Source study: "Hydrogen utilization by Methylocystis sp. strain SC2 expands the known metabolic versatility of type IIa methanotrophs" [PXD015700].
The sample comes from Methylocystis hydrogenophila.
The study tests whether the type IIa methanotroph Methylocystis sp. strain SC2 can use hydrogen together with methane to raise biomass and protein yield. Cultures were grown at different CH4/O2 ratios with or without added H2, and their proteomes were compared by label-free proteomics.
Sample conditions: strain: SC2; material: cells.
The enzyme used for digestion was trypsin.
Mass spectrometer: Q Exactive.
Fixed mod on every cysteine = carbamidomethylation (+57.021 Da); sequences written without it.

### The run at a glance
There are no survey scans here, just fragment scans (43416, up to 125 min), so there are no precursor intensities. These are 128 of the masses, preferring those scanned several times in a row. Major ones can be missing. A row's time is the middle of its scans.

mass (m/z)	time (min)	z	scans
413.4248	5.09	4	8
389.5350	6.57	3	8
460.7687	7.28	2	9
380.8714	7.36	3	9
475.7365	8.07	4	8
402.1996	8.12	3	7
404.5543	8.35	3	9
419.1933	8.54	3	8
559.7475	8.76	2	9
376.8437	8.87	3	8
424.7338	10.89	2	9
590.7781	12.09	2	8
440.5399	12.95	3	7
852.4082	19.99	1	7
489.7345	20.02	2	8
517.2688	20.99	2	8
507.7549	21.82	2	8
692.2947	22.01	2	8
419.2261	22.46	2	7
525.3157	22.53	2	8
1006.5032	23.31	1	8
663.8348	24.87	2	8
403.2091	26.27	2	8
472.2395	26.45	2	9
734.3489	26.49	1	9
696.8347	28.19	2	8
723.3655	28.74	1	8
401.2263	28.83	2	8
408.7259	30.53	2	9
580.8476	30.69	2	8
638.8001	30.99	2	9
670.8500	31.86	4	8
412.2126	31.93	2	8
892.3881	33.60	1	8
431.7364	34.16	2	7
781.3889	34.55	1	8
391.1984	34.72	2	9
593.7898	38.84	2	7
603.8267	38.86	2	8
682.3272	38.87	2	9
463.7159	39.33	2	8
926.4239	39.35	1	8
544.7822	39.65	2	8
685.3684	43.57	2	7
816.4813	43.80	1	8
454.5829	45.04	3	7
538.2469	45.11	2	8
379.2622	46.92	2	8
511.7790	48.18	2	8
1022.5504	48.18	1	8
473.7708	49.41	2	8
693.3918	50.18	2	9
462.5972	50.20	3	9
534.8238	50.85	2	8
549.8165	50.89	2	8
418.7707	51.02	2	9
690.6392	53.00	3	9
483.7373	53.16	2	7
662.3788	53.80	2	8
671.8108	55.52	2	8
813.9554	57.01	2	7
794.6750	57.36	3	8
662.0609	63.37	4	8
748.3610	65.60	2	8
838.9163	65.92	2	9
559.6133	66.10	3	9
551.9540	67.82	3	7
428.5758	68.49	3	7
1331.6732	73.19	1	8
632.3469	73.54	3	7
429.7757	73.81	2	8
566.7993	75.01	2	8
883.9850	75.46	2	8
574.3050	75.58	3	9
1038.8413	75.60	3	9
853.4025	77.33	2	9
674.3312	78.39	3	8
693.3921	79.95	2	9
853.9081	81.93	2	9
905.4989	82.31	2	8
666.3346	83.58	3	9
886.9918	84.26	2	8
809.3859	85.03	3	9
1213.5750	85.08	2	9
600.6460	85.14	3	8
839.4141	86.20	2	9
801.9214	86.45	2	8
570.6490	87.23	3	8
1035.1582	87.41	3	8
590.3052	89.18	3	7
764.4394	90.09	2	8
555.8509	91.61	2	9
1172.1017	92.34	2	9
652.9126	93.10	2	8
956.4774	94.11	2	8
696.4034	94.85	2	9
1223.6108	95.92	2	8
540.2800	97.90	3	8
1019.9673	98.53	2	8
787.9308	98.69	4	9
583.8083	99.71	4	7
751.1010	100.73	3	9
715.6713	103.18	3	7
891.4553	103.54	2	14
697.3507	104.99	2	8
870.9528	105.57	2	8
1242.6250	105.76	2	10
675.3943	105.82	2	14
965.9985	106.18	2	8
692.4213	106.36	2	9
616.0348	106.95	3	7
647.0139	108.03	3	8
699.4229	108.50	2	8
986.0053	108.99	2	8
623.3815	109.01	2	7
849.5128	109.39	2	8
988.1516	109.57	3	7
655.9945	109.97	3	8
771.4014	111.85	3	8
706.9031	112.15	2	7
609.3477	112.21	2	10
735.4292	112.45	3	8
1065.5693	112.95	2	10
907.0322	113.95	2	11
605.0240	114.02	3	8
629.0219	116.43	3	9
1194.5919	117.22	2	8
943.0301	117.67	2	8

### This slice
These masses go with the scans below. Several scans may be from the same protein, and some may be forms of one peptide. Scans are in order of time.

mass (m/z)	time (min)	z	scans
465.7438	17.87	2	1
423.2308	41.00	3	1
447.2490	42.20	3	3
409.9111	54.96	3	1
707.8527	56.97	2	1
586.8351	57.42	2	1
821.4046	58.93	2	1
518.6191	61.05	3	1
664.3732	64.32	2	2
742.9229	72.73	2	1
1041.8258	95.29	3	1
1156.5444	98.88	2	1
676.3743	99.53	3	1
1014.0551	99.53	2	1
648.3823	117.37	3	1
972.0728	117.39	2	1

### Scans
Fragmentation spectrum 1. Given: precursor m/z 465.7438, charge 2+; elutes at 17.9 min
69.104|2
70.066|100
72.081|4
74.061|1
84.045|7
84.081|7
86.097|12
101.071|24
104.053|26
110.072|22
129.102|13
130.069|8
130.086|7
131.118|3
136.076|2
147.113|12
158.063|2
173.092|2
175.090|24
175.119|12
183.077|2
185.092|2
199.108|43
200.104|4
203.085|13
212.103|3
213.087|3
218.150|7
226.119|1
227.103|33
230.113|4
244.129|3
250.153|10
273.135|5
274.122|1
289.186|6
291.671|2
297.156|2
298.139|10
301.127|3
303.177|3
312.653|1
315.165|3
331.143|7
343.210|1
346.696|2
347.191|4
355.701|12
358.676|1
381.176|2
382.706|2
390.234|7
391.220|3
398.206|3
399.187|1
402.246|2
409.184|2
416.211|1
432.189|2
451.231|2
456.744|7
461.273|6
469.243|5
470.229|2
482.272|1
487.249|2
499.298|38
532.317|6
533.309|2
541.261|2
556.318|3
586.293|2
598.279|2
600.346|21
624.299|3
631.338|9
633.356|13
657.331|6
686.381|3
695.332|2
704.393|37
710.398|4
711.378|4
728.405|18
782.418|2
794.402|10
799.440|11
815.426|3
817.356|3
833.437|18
Fragment assignments: imm P 70.07; imm V 72.08; imm T 74.06; imm Q-17 84.05; imm Q 101.07; imm M 104.05; a2 175.09; y1 175.12; internal TP 199.11; internal AQ 200.10; b2 203.09; internal QT-18 212.10; internal QT 230.11; y4^2 250.15; y5-18^2 291.67; y2 303.18; b3 331.14; y6-18^2 355.70; y7-18^2 391.22; internal AQTP 398.21; y3 402.25; b4 432.19; prec-18^2 456.74; y4-17 482.27; y4 499.30; y5 600.35; y6-18 710.40; y6-17 711.38; y6 728.41; y7-17 782.42; y7 799.44
Suggested sequence: MAQTPVQR (99%)
From: Glutathione-dependent formaldehyde dehydrogenase (EHO51_05650, A0A3G8M3N3, Methylocystis rosea)

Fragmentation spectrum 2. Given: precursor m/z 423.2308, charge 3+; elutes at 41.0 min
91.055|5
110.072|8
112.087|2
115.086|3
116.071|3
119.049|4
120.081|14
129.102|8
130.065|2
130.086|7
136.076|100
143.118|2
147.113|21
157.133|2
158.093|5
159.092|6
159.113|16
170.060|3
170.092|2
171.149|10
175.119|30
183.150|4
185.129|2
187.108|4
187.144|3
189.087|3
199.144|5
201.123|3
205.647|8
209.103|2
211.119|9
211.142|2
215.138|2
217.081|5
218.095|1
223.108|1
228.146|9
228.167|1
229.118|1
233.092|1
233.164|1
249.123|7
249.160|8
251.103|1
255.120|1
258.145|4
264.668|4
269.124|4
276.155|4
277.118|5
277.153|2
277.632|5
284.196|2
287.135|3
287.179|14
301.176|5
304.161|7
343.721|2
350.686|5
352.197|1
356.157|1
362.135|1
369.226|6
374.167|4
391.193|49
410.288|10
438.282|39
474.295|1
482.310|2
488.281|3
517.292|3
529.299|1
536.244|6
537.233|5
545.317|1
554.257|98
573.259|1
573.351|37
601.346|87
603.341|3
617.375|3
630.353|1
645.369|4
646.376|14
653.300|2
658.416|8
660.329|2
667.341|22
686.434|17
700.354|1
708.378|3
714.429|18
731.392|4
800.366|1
Fragment assignments: -
Suggested sequence: no confident match

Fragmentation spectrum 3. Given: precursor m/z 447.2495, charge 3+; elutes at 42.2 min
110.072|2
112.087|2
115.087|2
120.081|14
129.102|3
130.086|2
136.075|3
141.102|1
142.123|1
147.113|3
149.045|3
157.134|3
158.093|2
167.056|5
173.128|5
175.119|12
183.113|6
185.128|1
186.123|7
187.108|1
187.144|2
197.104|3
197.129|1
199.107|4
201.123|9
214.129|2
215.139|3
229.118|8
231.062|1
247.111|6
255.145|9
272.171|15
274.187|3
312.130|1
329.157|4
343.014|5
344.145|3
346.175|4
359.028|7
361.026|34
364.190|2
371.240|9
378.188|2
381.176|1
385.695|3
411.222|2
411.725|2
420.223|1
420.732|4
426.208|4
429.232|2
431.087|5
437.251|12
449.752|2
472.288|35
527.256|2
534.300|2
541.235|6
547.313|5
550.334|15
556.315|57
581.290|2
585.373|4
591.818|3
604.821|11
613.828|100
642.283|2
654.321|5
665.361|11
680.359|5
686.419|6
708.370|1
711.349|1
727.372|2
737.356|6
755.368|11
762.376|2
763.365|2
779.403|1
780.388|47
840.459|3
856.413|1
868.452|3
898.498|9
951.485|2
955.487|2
Fragment assignments: imm R-17 112.09; y1-17 158.09; y1 175.12; y3^2 186.12; internal TL-28 187.14; internal VP 197.13; a2 201.12; internal GR 214.13; internal TL 215.14; b2 229.12; y2-17 255.15; y2 272.17; internal DGR 329.16; y3 371.24; b7^2 378.19; internal DGRP 426.21; y8^2 449.75; y4 472.29; y10-18^2 547.31; y10^2 556.32; y5 585.37; y11-18^2 604.82; y11^2 613.83; b6 654.32; y6 686.42; a7 727.37; b7-18 737.36; b7 755.37; a8 840.46; b8 868.45; y8 898.50; b9-18 951.49
Suggested sequence: LDGRPDTLTVPR (99%)
From: Beta-ketoacyl-[acyl-carrier-protein] synthase family protein (EHO51_11620, A0A3G8M8E1, Methylocystis rosea)

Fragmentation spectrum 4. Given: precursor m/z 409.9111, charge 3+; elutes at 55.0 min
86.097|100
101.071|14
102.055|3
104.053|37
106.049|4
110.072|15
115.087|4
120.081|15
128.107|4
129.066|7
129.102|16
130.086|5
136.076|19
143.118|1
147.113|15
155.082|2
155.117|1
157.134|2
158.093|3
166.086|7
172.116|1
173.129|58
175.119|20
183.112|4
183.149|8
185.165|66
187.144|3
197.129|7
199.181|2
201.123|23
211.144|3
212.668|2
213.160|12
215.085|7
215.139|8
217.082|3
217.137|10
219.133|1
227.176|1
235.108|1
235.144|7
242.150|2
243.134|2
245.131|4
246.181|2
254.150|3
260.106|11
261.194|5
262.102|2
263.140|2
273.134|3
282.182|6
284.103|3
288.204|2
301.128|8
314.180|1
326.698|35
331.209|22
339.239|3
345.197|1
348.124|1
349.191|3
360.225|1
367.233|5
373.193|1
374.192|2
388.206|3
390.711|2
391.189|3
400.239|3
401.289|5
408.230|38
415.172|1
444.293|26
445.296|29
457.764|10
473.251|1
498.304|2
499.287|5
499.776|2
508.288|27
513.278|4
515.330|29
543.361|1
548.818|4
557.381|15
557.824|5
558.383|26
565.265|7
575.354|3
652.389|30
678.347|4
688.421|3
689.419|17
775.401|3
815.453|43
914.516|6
Fragment assignments: imm L/I 86.10; imm H 110.07; imm Y 136.08; y1-17 158.09; internal VT-28 173.13; y1 175.12; internal VT-18 183.11; a2 185.17; internal LI-28 199.18; internal VT 201.12; b2 213.16; internal LI 227.18; internal VY-28 235.14; internal VY 263.14; internal YH-28 273.13; y2 288.20; internal YH 301.13; y5^2 326.70; y3 401.29; y6^2 408.23; internal YHN 415.17; y7^2 457.76; y4-17 498.30; y8-18^2 499.29; y8-17^2 499.78; y8^2 508.29; y4 515.33; y9-18^2 548.82; y9^2 557.82; y5 652.39; y6 815.45; y7 914.52
Suggested sequence: LVTVYHNLIR (99%)
From: Fe2+-dependent dioxygenase (F7D13_08005, A0ABX6EH15, Methylocystis rosea)
Probable co-eluting peptide: GAMLLGVR [z=2] - b2 129.07; b3 260.11; y3 331.21; b4 373.19; y4 444.29; y5 557.38; y6 688.42

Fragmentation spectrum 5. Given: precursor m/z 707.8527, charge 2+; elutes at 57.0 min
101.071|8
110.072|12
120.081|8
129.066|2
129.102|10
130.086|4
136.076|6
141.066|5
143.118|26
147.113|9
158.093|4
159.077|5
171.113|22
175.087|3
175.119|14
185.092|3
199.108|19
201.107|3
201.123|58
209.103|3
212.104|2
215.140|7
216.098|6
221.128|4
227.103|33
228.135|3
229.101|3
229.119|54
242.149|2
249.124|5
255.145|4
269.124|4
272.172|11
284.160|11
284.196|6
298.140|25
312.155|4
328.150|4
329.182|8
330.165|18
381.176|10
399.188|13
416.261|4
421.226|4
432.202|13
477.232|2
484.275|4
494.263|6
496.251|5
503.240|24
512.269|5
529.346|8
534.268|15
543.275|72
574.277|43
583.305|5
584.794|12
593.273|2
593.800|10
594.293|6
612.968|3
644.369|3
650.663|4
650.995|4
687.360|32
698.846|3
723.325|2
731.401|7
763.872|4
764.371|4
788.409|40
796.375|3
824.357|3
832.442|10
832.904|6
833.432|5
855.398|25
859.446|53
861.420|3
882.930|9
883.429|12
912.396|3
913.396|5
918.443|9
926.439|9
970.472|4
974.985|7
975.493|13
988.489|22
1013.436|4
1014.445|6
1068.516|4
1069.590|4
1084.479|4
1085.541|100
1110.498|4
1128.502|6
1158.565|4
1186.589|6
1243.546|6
Fragment assignments: y1-17 158.09; internal TP-28 171.11; y1 175.12; internal TP 199.11; a2 201.12; internal LT 215.14; internal PE 227.10; b2 229.12; y2-17 255.15; y2 272.17; internal PEA 298.14; b3-18 312.16; internal TPE 328.15; b3 330.17; internal TPEA 399.19; y8-18^2 421.23; y3 432.20; y4 503.24; internal PEATL 512.27; y10-18^2 534.27; y10^2 543.28; y5 574.28; internal PEATLA 583.31; y11-18^2 584.79; y11^2 593.80; y6 687.36; prec-18^2 698.85; y7 788.41; y8 859.45; y9-18 970.47; y9 988.49; y10-17 1068.52; y10 1085.54; y11 1186.59
Suggested sequence: DLTPEATLAACPR (99%)
From: Molybdopterin adenylyltransferase (F7D13_00275, A0ABX6EFD9, Methylocystis rosea)

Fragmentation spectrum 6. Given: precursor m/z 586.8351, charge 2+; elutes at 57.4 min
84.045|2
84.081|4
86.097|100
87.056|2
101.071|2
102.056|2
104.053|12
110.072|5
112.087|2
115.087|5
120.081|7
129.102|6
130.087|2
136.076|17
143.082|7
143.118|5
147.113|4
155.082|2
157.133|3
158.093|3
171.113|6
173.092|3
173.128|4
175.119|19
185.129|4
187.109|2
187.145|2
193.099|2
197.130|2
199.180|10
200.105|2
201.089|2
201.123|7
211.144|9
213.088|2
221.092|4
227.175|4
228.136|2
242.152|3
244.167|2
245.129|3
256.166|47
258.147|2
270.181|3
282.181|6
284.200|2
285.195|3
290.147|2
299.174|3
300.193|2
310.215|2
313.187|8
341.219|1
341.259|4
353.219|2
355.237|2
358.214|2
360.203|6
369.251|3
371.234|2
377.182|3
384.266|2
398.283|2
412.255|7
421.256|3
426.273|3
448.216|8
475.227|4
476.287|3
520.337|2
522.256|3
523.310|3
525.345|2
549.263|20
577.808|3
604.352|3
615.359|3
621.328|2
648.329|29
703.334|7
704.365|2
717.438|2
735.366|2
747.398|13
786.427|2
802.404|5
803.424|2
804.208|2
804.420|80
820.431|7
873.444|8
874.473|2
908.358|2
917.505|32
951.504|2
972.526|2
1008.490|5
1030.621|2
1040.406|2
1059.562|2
Fragment assignments: imm L/I 86.10; imm R-17 112.09; a2 115.09; b2 143.08; internal IG-28 143.12; internal TA-18 155.08; internal AI-28 157.13; y1-17 158.09; internal IG 171.11; internal TA 173.09; internal VT-28 173.13; y1 175.12; internal AI 185.13; internal II-28 199.18; internal VT 201.12; internal II 227.18; b3 256.17; internal IGV 270.18; internal VVT-18 282.18; internal IIG 284.20; y2 290.15; internal VVT 300.19; internal AIIG 355.24; b4 369.25; y3 377.18; b5 426.27; y4 448.22; b6 525.35; y5 549.26; y6 648.33; y7 747.40; y8 804.42; y9 917.51
Suggested sequence: AAIIGVVTASDR (99%)
From: Molybdopterin adenylyltransferase (F7D13_00275, A0ABX6EFD9, Methylocystis rosea)

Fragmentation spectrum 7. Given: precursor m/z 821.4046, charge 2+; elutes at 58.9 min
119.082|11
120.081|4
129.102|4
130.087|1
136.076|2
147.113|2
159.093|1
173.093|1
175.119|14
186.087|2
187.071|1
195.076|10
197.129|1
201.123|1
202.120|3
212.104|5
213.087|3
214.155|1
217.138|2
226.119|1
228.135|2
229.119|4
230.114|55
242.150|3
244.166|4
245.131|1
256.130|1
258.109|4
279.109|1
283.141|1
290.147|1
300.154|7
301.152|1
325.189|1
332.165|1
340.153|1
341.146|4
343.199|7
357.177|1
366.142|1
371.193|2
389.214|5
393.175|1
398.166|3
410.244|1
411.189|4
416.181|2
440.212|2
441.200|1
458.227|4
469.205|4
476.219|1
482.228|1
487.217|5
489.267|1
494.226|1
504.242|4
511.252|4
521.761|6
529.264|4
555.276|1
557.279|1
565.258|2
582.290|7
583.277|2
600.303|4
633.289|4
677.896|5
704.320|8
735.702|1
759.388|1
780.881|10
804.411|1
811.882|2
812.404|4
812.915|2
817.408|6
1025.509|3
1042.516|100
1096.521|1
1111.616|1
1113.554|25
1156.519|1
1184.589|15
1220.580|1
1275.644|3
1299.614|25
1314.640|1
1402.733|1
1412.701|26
Fragment assignments: y1 175.12; internal DA 187.07; internal ID-28 201.12; a2 202.12; b2-18 212.10; b2-17 213.09; internal QI-28 214.16; internal PQ 226.12; internal ID 229.12; b2 230.11; internal QI 242.15; internal DAA 258.11; y2 290.15; internal IDA 300.15; b3-18 325.19; b3 343.20; internal QID 357.18; internal IDAA 371.19; y3 389.21; b4-18 440.21; b4-17 441.20; b4 458.23; y4-17 487.22; y4 504.24; b5-18 511.25; y9^2 521.76; b5 529.26; y10^2 557.28; b6-18 582.29; b6-17 583.28; b6 600.30; y5 633.29; y6 704.32; prec-18^2 812.40; y7 817.41; y9 1042.52; y10-17 1096.52; y10 1113.55; y11 1184.59; y12 1299.61; y13 1412.70
Suggested sequence: TQIDAAPQLAEDVDR (99%)
From: RNA-binding protein (F7D13_10600, A0ABX6EI67, Methylocystis rosea)

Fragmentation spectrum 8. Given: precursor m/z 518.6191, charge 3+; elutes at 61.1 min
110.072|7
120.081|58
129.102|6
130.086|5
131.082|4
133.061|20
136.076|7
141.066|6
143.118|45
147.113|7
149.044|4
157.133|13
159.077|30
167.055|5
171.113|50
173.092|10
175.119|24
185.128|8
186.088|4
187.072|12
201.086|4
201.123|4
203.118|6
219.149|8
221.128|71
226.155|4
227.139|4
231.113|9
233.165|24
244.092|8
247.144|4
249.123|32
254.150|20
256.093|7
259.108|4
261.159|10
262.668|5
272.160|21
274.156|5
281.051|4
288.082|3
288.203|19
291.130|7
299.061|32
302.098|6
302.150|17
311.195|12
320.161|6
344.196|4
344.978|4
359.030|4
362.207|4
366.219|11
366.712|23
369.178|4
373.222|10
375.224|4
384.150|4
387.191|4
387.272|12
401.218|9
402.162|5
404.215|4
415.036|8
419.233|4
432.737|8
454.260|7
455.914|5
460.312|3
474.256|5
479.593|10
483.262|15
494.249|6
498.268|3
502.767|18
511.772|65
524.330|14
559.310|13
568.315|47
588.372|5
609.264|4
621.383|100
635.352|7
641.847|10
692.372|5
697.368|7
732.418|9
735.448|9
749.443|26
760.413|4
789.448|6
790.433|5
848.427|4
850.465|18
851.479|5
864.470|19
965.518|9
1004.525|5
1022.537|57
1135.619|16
Fragment assignments: imm H 110.07; imm F 120.08; internal GT-28 131.08; internal GT-18 141.07; a2 143.12; internal GT 159.08; b2 171.11; internal AT 173.09; y1 175.12; internal TF-28 221.13; internal TF-18 231.11; internal FL-28 233.17; internal DQ 244.09; internal TF 249.12; b3-18 254.15; internal FL 261.16; y4^2 262.67; b3 272.16; y2 288.20; internal ATF-18 302.15; y5^2 311.20; internal ATF 320.16; internal TFL-18 344.20; internal TFL 362.21; y6-17^2 366.71; y6^2 375.22; y3 387.27; b4-18 401.22; internal GTDQ 402.16; b4 419.23; y7^2 432.74; y8-18^2 474.26; y8^2 483.26; y9-18^2 502.77; y9^2 511.77; y4 524.33; y10-18^2 559.31; y10^2 568.32; y5 621.38; y11^2 641.85; y12^2 692.37; y6-17 732.42; y6 749.44; y7 864.47; y8 965.52; y9-18 1004.53; y9 1022.54; y10 1135.62
Suggested sequence: VATFLGTDQPHVLR (99%)
From: Glutathione-dependent formaldehyde dehydrogenase (EHO51_05650, A0A3G8M3N3, Methylocystis rosea)

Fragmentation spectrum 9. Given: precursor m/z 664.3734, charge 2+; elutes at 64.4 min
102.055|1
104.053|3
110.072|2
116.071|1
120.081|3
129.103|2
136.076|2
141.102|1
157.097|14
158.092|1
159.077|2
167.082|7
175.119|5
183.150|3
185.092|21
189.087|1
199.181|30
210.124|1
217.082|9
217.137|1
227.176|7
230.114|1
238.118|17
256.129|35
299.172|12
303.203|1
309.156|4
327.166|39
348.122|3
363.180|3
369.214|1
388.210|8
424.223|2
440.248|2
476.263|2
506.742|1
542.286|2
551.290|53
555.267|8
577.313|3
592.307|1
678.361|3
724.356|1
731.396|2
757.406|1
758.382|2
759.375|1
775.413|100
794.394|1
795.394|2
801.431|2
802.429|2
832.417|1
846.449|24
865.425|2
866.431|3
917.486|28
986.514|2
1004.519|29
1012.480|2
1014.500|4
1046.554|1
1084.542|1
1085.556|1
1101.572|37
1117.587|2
Fragment assignments: imm M 104.05; internal PS-28 157.10; y1-17 158.09; internal SA 159.08; internal PS-18 167.08; y1 175.12; internal PS 185.09; a2 199.18; b2 227.18; internal SAA 230.11; internal PSA-18 238.12; internal PSA 256.13; internal PSAA 327.17; y3 363.18; internal IPSA 369.21; y7^2 388.21; internal PSAAP 424.22; y4 476.26; y11-18^2 542.29; y11^2 551.29; y5 577.31; y6 678.36; y7-18 757.41; y7-17 758.38; y7 775.41; y8 846.45; y9 917.49; y10-18 986.51; y10 1004.52; y11-17 1084.54; y11 1101.57
Suggested sequence: LIPSAAPTTLGMR (99%)
From: Beta-ketoacyl-[acyl-carrier-protein] synthase family protein (EHO51_11620, A0A3G8M8E1, Methylocystis rosea)

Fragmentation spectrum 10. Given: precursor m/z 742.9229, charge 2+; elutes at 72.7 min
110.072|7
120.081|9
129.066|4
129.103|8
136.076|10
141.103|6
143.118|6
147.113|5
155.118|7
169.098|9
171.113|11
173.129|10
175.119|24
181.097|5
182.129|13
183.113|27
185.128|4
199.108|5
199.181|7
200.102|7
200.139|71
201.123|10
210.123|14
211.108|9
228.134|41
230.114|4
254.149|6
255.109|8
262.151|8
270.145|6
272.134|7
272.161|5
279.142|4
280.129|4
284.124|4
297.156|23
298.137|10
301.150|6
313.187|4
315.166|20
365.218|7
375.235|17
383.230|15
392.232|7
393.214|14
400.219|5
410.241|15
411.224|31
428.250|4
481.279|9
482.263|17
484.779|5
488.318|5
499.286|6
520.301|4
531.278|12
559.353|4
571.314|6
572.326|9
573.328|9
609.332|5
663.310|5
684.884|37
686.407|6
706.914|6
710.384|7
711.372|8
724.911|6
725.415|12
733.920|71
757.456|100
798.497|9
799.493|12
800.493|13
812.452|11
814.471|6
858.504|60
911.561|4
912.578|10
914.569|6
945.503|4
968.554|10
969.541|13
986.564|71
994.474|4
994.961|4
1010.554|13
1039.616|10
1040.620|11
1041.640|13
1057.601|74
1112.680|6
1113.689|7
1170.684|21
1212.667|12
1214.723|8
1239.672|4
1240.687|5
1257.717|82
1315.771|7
Fragment assignments: internal TP-28 171.11; internal SL-28 173.13; y1 175.12; internal TP-18 181.10; internal SL-18 183.11; internal LA 185.13; internal TP 199.11; internal AQ 200.10; a2 200.14; internal SL 201.12; b2-18 210.12; b2-17 211.11; b2 228.13; internal QT 230.11; internal SLA-18 254.15; y2 262.15; internal PTA 270.15; internal SLA 272.16; b3-18 297.16; b3-17 298.14; internal AQT 301.15; internal LAQ 313.19; b3 315.17; y3 375.24; internal PTAI 383.23; internal SLAQ 400.22; b4-18 410.24; b4-17 411.22; b4 428.25; b5-18 481.28; b5-17 482.26; y9-18^2 484.78; y4 488.32; b5 499.29; y10-18^2 520.30; y5 559.35; b6-18 609.33; b7-18 710.38; b7-17 711.37; prec-18^2 733.92; y7 757.46; y8 858.50; y9-18 968.55; y9-17 969.54; y9 986.56; y10 1057.60; y11 1170.68; y12-17 1240.69; y12 1257.72
Suggested sequence: QVSLAQTPTAILSR (99%)
From: Molybdopterin adenylyltransferase (F7D13_00275, A0ABX6EFD9, Methylocystis rosea)

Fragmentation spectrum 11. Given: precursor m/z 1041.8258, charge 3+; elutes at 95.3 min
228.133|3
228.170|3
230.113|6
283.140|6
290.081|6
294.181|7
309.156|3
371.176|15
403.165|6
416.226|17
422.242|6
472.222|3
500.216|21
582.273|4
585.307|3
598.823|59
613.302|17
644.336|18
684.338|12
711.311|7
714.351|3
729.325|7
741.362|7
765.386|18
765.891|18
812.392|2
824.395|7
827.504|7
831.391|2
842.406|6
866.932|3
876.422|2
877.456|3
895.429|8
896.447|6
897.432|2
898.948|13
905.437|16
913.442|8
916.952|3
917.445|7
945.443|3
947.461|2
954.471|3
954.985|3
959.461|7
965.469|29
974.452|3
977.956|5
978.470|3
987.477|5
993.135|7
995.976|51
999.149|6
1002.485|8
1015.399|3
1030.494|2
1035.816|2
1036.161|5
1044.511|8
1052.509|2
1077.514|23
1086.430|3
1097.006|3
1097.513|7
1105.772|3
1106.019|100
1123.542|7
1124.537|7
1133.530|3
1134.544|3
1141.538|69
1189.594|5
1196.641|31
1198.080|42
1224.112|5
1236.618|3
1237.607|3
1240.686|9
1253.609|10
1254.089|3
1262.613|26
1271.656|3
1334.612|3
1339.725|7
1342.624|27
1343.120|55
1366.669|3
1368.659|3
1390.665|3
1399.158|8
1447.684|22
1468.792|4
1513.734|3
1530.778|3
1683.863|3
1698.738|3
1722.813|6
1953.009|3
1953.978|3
Fragment assignments: b3 230.11; internal CE 290.08; b4-18 309.16; y7-18^2 371.18; internal LCE 403.17; y4 416.23; b5-18 422.24; internal TPLC 472.22; internal PLCE 500.22; b6-18 582.27; y11^2 598.82; internal PLCEL 613.30; y6 644.34; internal PLCELA 684.34; b7-18 711.31; b7 729.33; y14^2 765.39; y14^2+i 765.89; y8-18 812.39; b8-18 824.40; b8 842.41; b9-18 895.43; b9 913.44; y19^2 995.98; prec-18^3 1035.82; prec-17^3 1036.16; y20^2 1077.51; y21-18^2 1097.01; y21-17^2 1097.51; y21^2 1106.02; b11 1133.53; y22^2 1141.54; y11 1196.64; y23^2 1198.08; y24-17^2 1254.09; y24^2 1262.61; y25^2 1342.62; y25^2+i 1343.12; y26^2 1399.16; y27^2 1447.68
Suggested sequence: GATPLCELAGYGTTSDAFDPLRADVEGPSR (90%)
From: Beta-ketoacyl-[acyl-carrier-protein] synthase family protein (EHO51_11620, A0A3G8M8E1, Methylocystis rosea)

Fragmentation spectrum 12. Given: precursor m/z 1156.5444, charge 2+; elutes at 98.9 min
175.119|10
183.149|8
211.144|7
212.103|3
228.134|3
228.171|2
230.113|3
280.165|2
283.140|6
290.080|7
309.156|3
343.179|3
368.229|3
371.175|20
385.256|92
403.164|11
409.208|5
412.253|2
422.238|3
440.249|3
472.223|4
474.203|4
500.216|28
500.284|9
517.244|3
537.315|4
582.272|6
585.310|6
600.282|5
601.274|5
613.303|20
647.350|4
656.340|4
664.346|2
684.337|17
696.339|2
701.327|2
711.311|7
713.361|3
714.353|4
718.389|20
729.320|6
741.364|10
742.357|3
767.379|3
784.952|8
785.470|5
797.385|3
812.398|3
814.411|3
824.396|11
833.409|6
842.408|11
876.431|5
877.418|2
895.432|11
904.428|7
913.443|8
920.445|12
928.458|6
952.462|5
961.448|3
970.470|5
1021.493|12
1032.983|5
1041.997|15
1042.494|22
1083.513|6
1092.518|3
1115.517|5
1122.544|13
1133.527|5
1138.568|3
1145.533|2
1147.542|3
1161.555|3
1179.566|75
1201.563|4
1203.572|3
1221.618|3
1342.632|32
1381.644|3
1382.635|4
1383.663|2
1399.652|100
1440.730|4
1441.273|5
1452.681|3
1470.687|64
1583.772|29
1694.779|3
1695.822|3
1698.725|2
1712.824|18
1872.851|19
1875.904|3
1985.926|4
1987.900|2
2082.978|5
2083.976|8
Relative to scan 11, the neutral mass is about 811.38 Da lighter. Recurring here: scan 11's b3, b7, b8, b9 and b11. Shifted by that mass, divided by the ion's charge: scan 11's y11 to 385.26 (y3 here), y27^2 to 1042.00 (y19^2 here).
Fragment assignments: y1 175.12; internal PL-28 183.15; internal PL 211.14; b3-18 212.10; b3 230.11; internal CE 290.08; b4-18 309.16; y3-17 368.23; internal PLC 371.18; y3 385.26; internal LCE 403.16; a5 412.25; b5-18 422.24; b5 440.25; internal TPLC 472.22; internal CELA 474.20; internal PLCE 500.22; y4 500.28; b6-18 582.27; b6 600.28; internal PLCEL 613.30; y5 647.35; internal PLCELA 684.34; a7 701.33; b7-18 711.31; y6 718.39; b7 729.32; a8 814.41; b8-18 824.40; y7 833.41; b8 842.41; b9-18 895.43; b9 913.44; y8 920.45; b10-18 952.46; b10 970.47; y9 1021.49; y19-18^2 1032.98; y19^2 1042.00; y19^2+i 1042.49; y20-18^2 1083.51; y20^2 1092.52; b11-18 1115.52; y10 1122.54; b11 1133.53; prec-18^2 1147.54; y11-18 1161.56; y11 1179.57; y12 1342.63; y13-18 1381.64; y13-17 1382.64; y13 1399.65; y14-18 1452.68; y14 1470.69; y15 1583.77; y16 1712.82; y17 1872.85; y18 1985.93; y19 2082.98; y19+i 2083.98
Suggested sequence: GATPLCELAGYGTTSDAFDPLR (99%)
From: Beta-ketoacyl-[acyl-carrier-protein] synthase family protein (EHO51_11620, A0A3G8M8E1, Methylocystis rosea)

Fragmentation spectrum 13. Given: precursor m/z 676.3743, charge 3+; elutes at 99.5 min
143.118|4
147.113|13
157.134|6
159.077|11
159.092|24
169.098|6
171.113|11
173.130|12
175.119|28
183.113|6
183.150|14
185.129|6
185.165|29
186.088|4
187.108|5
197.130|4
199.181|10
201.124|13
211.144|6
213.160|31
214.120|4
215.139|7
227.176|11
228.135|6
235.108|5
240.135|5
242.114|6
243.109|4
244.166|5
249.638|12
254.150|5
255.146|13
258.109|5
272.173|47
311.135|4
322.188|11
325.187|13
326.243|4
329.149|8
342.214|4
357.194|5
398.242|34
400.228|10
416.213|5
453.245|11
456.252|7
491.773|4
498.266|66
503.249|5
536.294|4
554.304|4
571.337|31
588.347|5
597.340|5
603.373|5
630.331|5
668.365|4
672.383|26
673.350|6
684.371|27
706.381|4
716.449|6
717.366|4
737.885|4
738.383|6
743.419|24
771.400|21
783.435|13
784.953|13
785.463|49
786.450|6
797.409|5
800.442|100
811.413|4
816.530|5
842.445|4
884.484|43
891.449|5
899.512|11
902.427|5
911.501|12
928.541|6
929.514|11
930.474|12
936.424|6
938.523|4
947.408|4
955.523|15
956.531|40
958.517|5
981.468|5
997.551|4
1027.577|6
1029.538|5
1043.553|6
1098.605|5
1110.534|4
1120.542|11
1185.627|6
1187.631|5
Fragment assignments: imm W 159.09; y1 175.12; a2 185.17; b2 213.16; internal GVG 214.12; internal GAV 228.14; b3 326.24; y4-17 554.30; y4 571.34; b6-18 597.34; b7 672.38; b8 743.42; y7 800.44; y18-18^2 842.45; y8 899.51; b10-18 911.50; b10 929.51; y9-18 938.52; y9 956.53; y10 1027.58; y11 1098.61; y12 1185.63
Suggested sequence: IVITGMGAVSAAGVGATPLWR (99%)
From: Beta-ketoacyl-[acyl-carrier-protein] synthase family protein (EHO51_11620, A0A3G8M8E1, Methylocystis rosea)

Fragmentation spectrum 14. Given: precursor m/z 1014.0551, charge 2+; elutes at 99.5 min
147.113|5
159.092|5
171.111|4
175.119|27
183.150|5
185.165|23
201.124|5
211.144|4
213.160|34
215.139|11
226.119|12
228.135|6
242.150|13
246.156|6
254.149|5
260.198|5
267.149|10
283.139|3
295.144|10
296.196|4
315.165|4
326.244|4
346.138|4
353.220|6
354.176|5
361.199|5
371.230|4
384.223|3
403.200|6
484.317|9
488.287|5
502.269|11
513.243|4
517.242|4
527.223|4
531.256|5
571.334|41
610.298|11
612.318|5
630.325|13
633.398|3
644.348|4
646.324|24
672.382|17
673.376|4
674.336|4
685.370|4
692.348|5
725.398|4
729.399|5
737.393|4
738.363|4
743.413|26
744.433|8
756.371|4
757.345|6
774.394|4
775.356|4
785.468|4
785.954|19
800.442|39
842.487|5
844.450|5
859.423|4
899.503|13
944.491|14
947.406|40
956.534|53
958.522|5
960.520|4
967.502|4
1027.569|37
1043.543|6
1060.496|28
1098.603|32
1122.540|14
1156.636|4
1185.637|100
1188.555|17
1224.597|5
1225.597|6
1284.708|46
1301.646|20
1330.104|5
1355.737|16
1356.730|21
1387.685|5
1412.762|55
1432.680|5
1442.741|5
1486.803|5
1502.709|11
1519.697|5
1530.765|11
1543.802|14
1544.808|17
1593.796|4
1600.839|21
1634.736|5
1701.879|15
The same neutral mass as scan 13, at another charge and at about the same time. Shared peaks include that scan's y1, y4, y7, y8, y9, y10, y11 and y12.
Fragment assignments: imm W 159.09; internal AV 171.11; y1 175.12; internal PL-28 183.15; a2 185.17; internal PL 211.14; b2 213.16; internal IT 215.14; internal GAV 228.14; internal GAVS 315.17; b3 326.24; y2 361.20; internal VITG 371.23; internal ITGM 403.20; b5 484.32; y4 571.33; b7 672.38; b8-18 725.40; b8 743.41; y7 800.44; b9 842.49; y8 899.50; y9 956.53; y10 1027.57; y11 1098.60; y12 1185.64; b15 1284.71; b16 1355.74; b16+i 1356.73; y15 1412.76; y16 1543.80; y16+i 1544.81; y17 1600.84; y18 1701.88
Suggested sequence: IVITGMGAVSAAGVGATPLWR (99%)
From: Beta-ketoacyl-[acyl-carrier-protein] synthase family protein (EHO51_11620, A0A3G8M8E1, Methylocystis rosea)

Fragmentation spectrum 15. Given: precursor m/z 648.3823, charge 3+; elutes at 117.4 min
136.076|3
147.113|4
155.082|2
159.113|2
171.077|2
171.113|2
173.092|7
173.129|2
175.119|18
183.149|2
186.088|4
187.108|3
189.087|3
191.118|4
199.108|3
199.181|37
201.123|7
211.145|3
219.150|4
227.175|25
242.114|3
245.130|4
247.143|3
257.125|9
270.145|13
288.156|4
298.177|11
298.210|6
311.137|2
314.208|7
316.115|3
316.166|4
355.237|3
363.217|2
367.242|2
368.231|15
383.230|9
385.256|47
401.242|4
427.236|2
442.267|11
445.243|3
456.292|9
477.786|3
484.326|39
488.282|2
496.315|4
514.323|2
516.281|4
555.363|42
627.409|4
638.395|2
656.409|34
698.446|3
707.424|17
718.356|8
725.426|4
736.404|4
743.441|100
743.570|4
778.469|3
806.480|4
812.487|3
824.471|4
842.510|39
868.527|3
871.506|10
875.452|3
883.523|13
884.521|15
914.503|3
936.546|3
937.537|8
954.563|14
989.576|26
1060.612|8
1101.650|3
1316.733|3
Fragment assignments: internal TA-18 155.08; internal VS-28 159.11; internal ST-18 171.08; internal AV 171.11; internal TA 173.09; internal LS-28 173.13; y1 175.12; internal PL-28 183.15; internal AN 186.09; internal VS 187.11; internal ST 189.09; a2 199.18; internal LS 201.12; internal PL 211.15; internal FV-28 219.15; b2 227.18; internal FV 247.14; internal ANA 257.13; internal LSS-18 270.15; internal LSS 288.16; internal LLA 298.21; b3 314.21; y7-18^2 363.22; y3-17 368.23; b4-18 383.23; y3 385.26; b4 401.24; y4 484.33; b5-18 496.32; b5 514.32; y5 555.36; b6 627.41; y6-18 638.40; y6 656.41; b7 698.45; y7-18 725.43; y7 743.44; b8 812.49; y8 842.51; b9 883.52; b10-18 936.55; b10-17 937.54; b10 954.56; y9 989.58; y10 1060.61; y13 1316.73
Suggested sequence: LLSSLLANAAFVSTAVPLR (99%)
From: Fe2+-dependent dioxygenase (F7D13_08005, A0ABX6EH15, Methylocystis rosea)

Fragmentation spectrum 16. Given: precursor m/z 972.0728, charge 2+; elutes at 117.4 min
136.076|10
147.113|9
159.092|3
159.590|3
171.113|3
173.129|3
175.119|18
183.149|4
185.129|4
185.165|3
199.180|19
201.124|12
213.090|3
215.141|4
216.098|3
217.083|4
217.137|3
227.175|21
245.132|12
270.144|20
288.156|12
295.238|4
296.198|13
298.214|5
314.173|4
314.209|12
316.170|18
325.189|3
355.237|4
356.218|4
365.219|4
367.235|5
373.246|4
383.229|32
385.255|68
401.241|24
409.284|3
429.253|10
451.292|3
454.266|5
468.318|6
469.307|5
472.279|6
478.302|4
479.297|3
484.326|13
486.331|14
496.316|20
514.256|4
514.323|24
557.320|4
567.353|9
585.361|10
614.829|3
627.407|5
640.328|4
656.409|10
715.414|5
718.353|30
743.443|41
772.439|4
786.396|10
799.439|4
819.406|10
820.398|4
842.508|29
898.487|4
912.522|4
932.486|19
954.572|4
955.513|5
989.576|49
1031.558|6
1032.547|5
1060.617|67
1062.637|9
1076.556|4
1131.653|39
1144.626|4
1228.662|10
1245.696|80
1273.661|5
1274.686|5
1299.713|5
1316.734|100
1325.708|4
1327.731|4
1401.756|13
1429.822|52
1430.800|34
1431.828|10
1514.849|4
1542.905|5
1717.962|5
The same neutral mass as scan 15, at another charge and at about the same time. The peaks in common include that scan's y3, y4, y6, y7, y8, y9, y10 and y13.
Fragment assignments: internal AV 171.11; internal LS-28 173.13; y1 175.12; internal LA 185.13; a2 199.18; internal LS 201.12; b2 227.18; internal LSS-18 270.14; internal LSS 288.16; b3-18 296.20; internal LLA 298.21; b3 314.21; a4 373.25; b4-18 383.23; y3 385.26; b4 401.24; y4 484.33; a5 486.33; b5-18 496.32; b5 514.32; y11-18^2 557.32; b6 627.41; y6 656.41; y14^2 715.41; y7 743.44; y8 842.51; b10 954.57; y9 989.58; y10 1060.62; y11 1131.65; y12-17 1228.66; y12 1245.70; y13-17 1299.71; y13 1316.73; y14 1429.82; y15 1542.91
Suggested sequence: LLSSLLANAAFVSTAVPLR (99%)
From: Fe2+-dependent dioxygenase (F7D13_08005, A0ABX6EH15, Methylocystis rosea)

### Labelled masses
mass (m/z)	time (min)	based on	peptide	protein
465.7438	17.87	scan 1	MAQTPVQR	Glutathione-dependent formaldehyde dehydrogenase (A0A3G8M3N3)
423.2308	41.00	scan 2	unassigned	-
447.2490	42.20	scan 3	LDGRPDTLTVPR	Beta-ketoacyl-[acyl-carrier-protein] synthase family protein (A0A3G8M8E1)
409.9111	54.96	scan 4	LVTVYHNLIR	Fe2+-dependent dioxygenase (A0ABX6EH15)
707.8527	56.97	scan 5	DLTPEATLAACPR	Molybdopterin adenylyltransferase (A0ABX6EFD9)
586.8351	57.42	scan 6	AAIIGVVTASDR	Molybdopterin adenylyltransferase (A0ABX6EFD9)
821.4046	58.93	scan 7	TQIDAAPQLAEDVDR	RNA-binding protein (A0ABX6EI67)
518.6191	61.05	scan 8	VATFLGTDQPHVLR	Glutathione-dependent formaldehyde dehydrogenase (A0A3G8M3N3)
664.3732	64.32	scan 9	LIPSAAPTTLGMR	Beta-ketoacyl-[acyl-carrier-protein] synthase family protein (A0A3G8M8E1)
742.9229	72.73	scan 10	QVSLAQTPTAILSR	Molybdopterin adenylyltransferase (A0ABX6EFD9)
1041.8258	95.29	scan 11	GATPLCELAGYGTTSDAFDPLRADVEGPSR	Beta-ketoacyl-[acyl-carrier-protein] synthase family protein (A0A3G8M8E1)
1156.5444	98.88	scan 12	GATPLCELAGYGTTSDAFDPLR	Beta-ketoacyl-[acyl-carrier-protein] synthase family protein (A0A3G8M8E1)
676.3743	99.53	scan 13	IVITGMGAVSAAGVGATPLWR	Beta-ketoacyl-[acyl-carrier-protein] synthase family protein (A0A3G8M8E1)
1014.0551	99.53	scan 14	IVITGMGAVSAAGVGATPLWR	Beta-ketoacyl-[acyl-carrier-protein] synthase family protein (A0A3G8M8E1)
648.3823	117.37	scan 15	LLSSLLANAAFVSTAVPLR	Fe2+-dependent dioxygenase (A0ABX6EH15)
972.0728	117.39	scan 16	LLSSLLANAAFVSTAVPLR	Fe2+-dependent dioxygenase (A0ABX6EH15)

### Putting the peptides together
- Scans 1 and 8: 2 peptides of Glutathione-dependent formaldehyde dehydrogenase (EHO51_05650, A0A3G8M3N3, Methylocystis rosea). These scans cover residues 280-293 and 332-339 of its 389 residues.
- Scans 3, 9, 11, 12, 13 and 14: 5 peptides of Beta-ketoacyl-[acyl-carrier-protein] synthase family protein (EHO51_11620, A0A3G8M8E1, Methylocystis rosea). These scans cover residues 10-30, 129-153 and 248-277 of its 406 residues.
- Scans 4, 15 and 16: 2 peptides of Fe2+-dependent dioxygenase (F7D13_08005, A0ABX6EH15, Methylocystis rosea). These scans cover residues 60-78 and 213-222 of its 227 residues.
- Scans 5, 6 and 10: 3 peptides of Molybdopterin adenylyltransferase (F7D13_00275, A0ABX6EFD9, Methylocystis rosea). These scans cover residues 7-18, 86-98 and 109-122 of its 181 residues.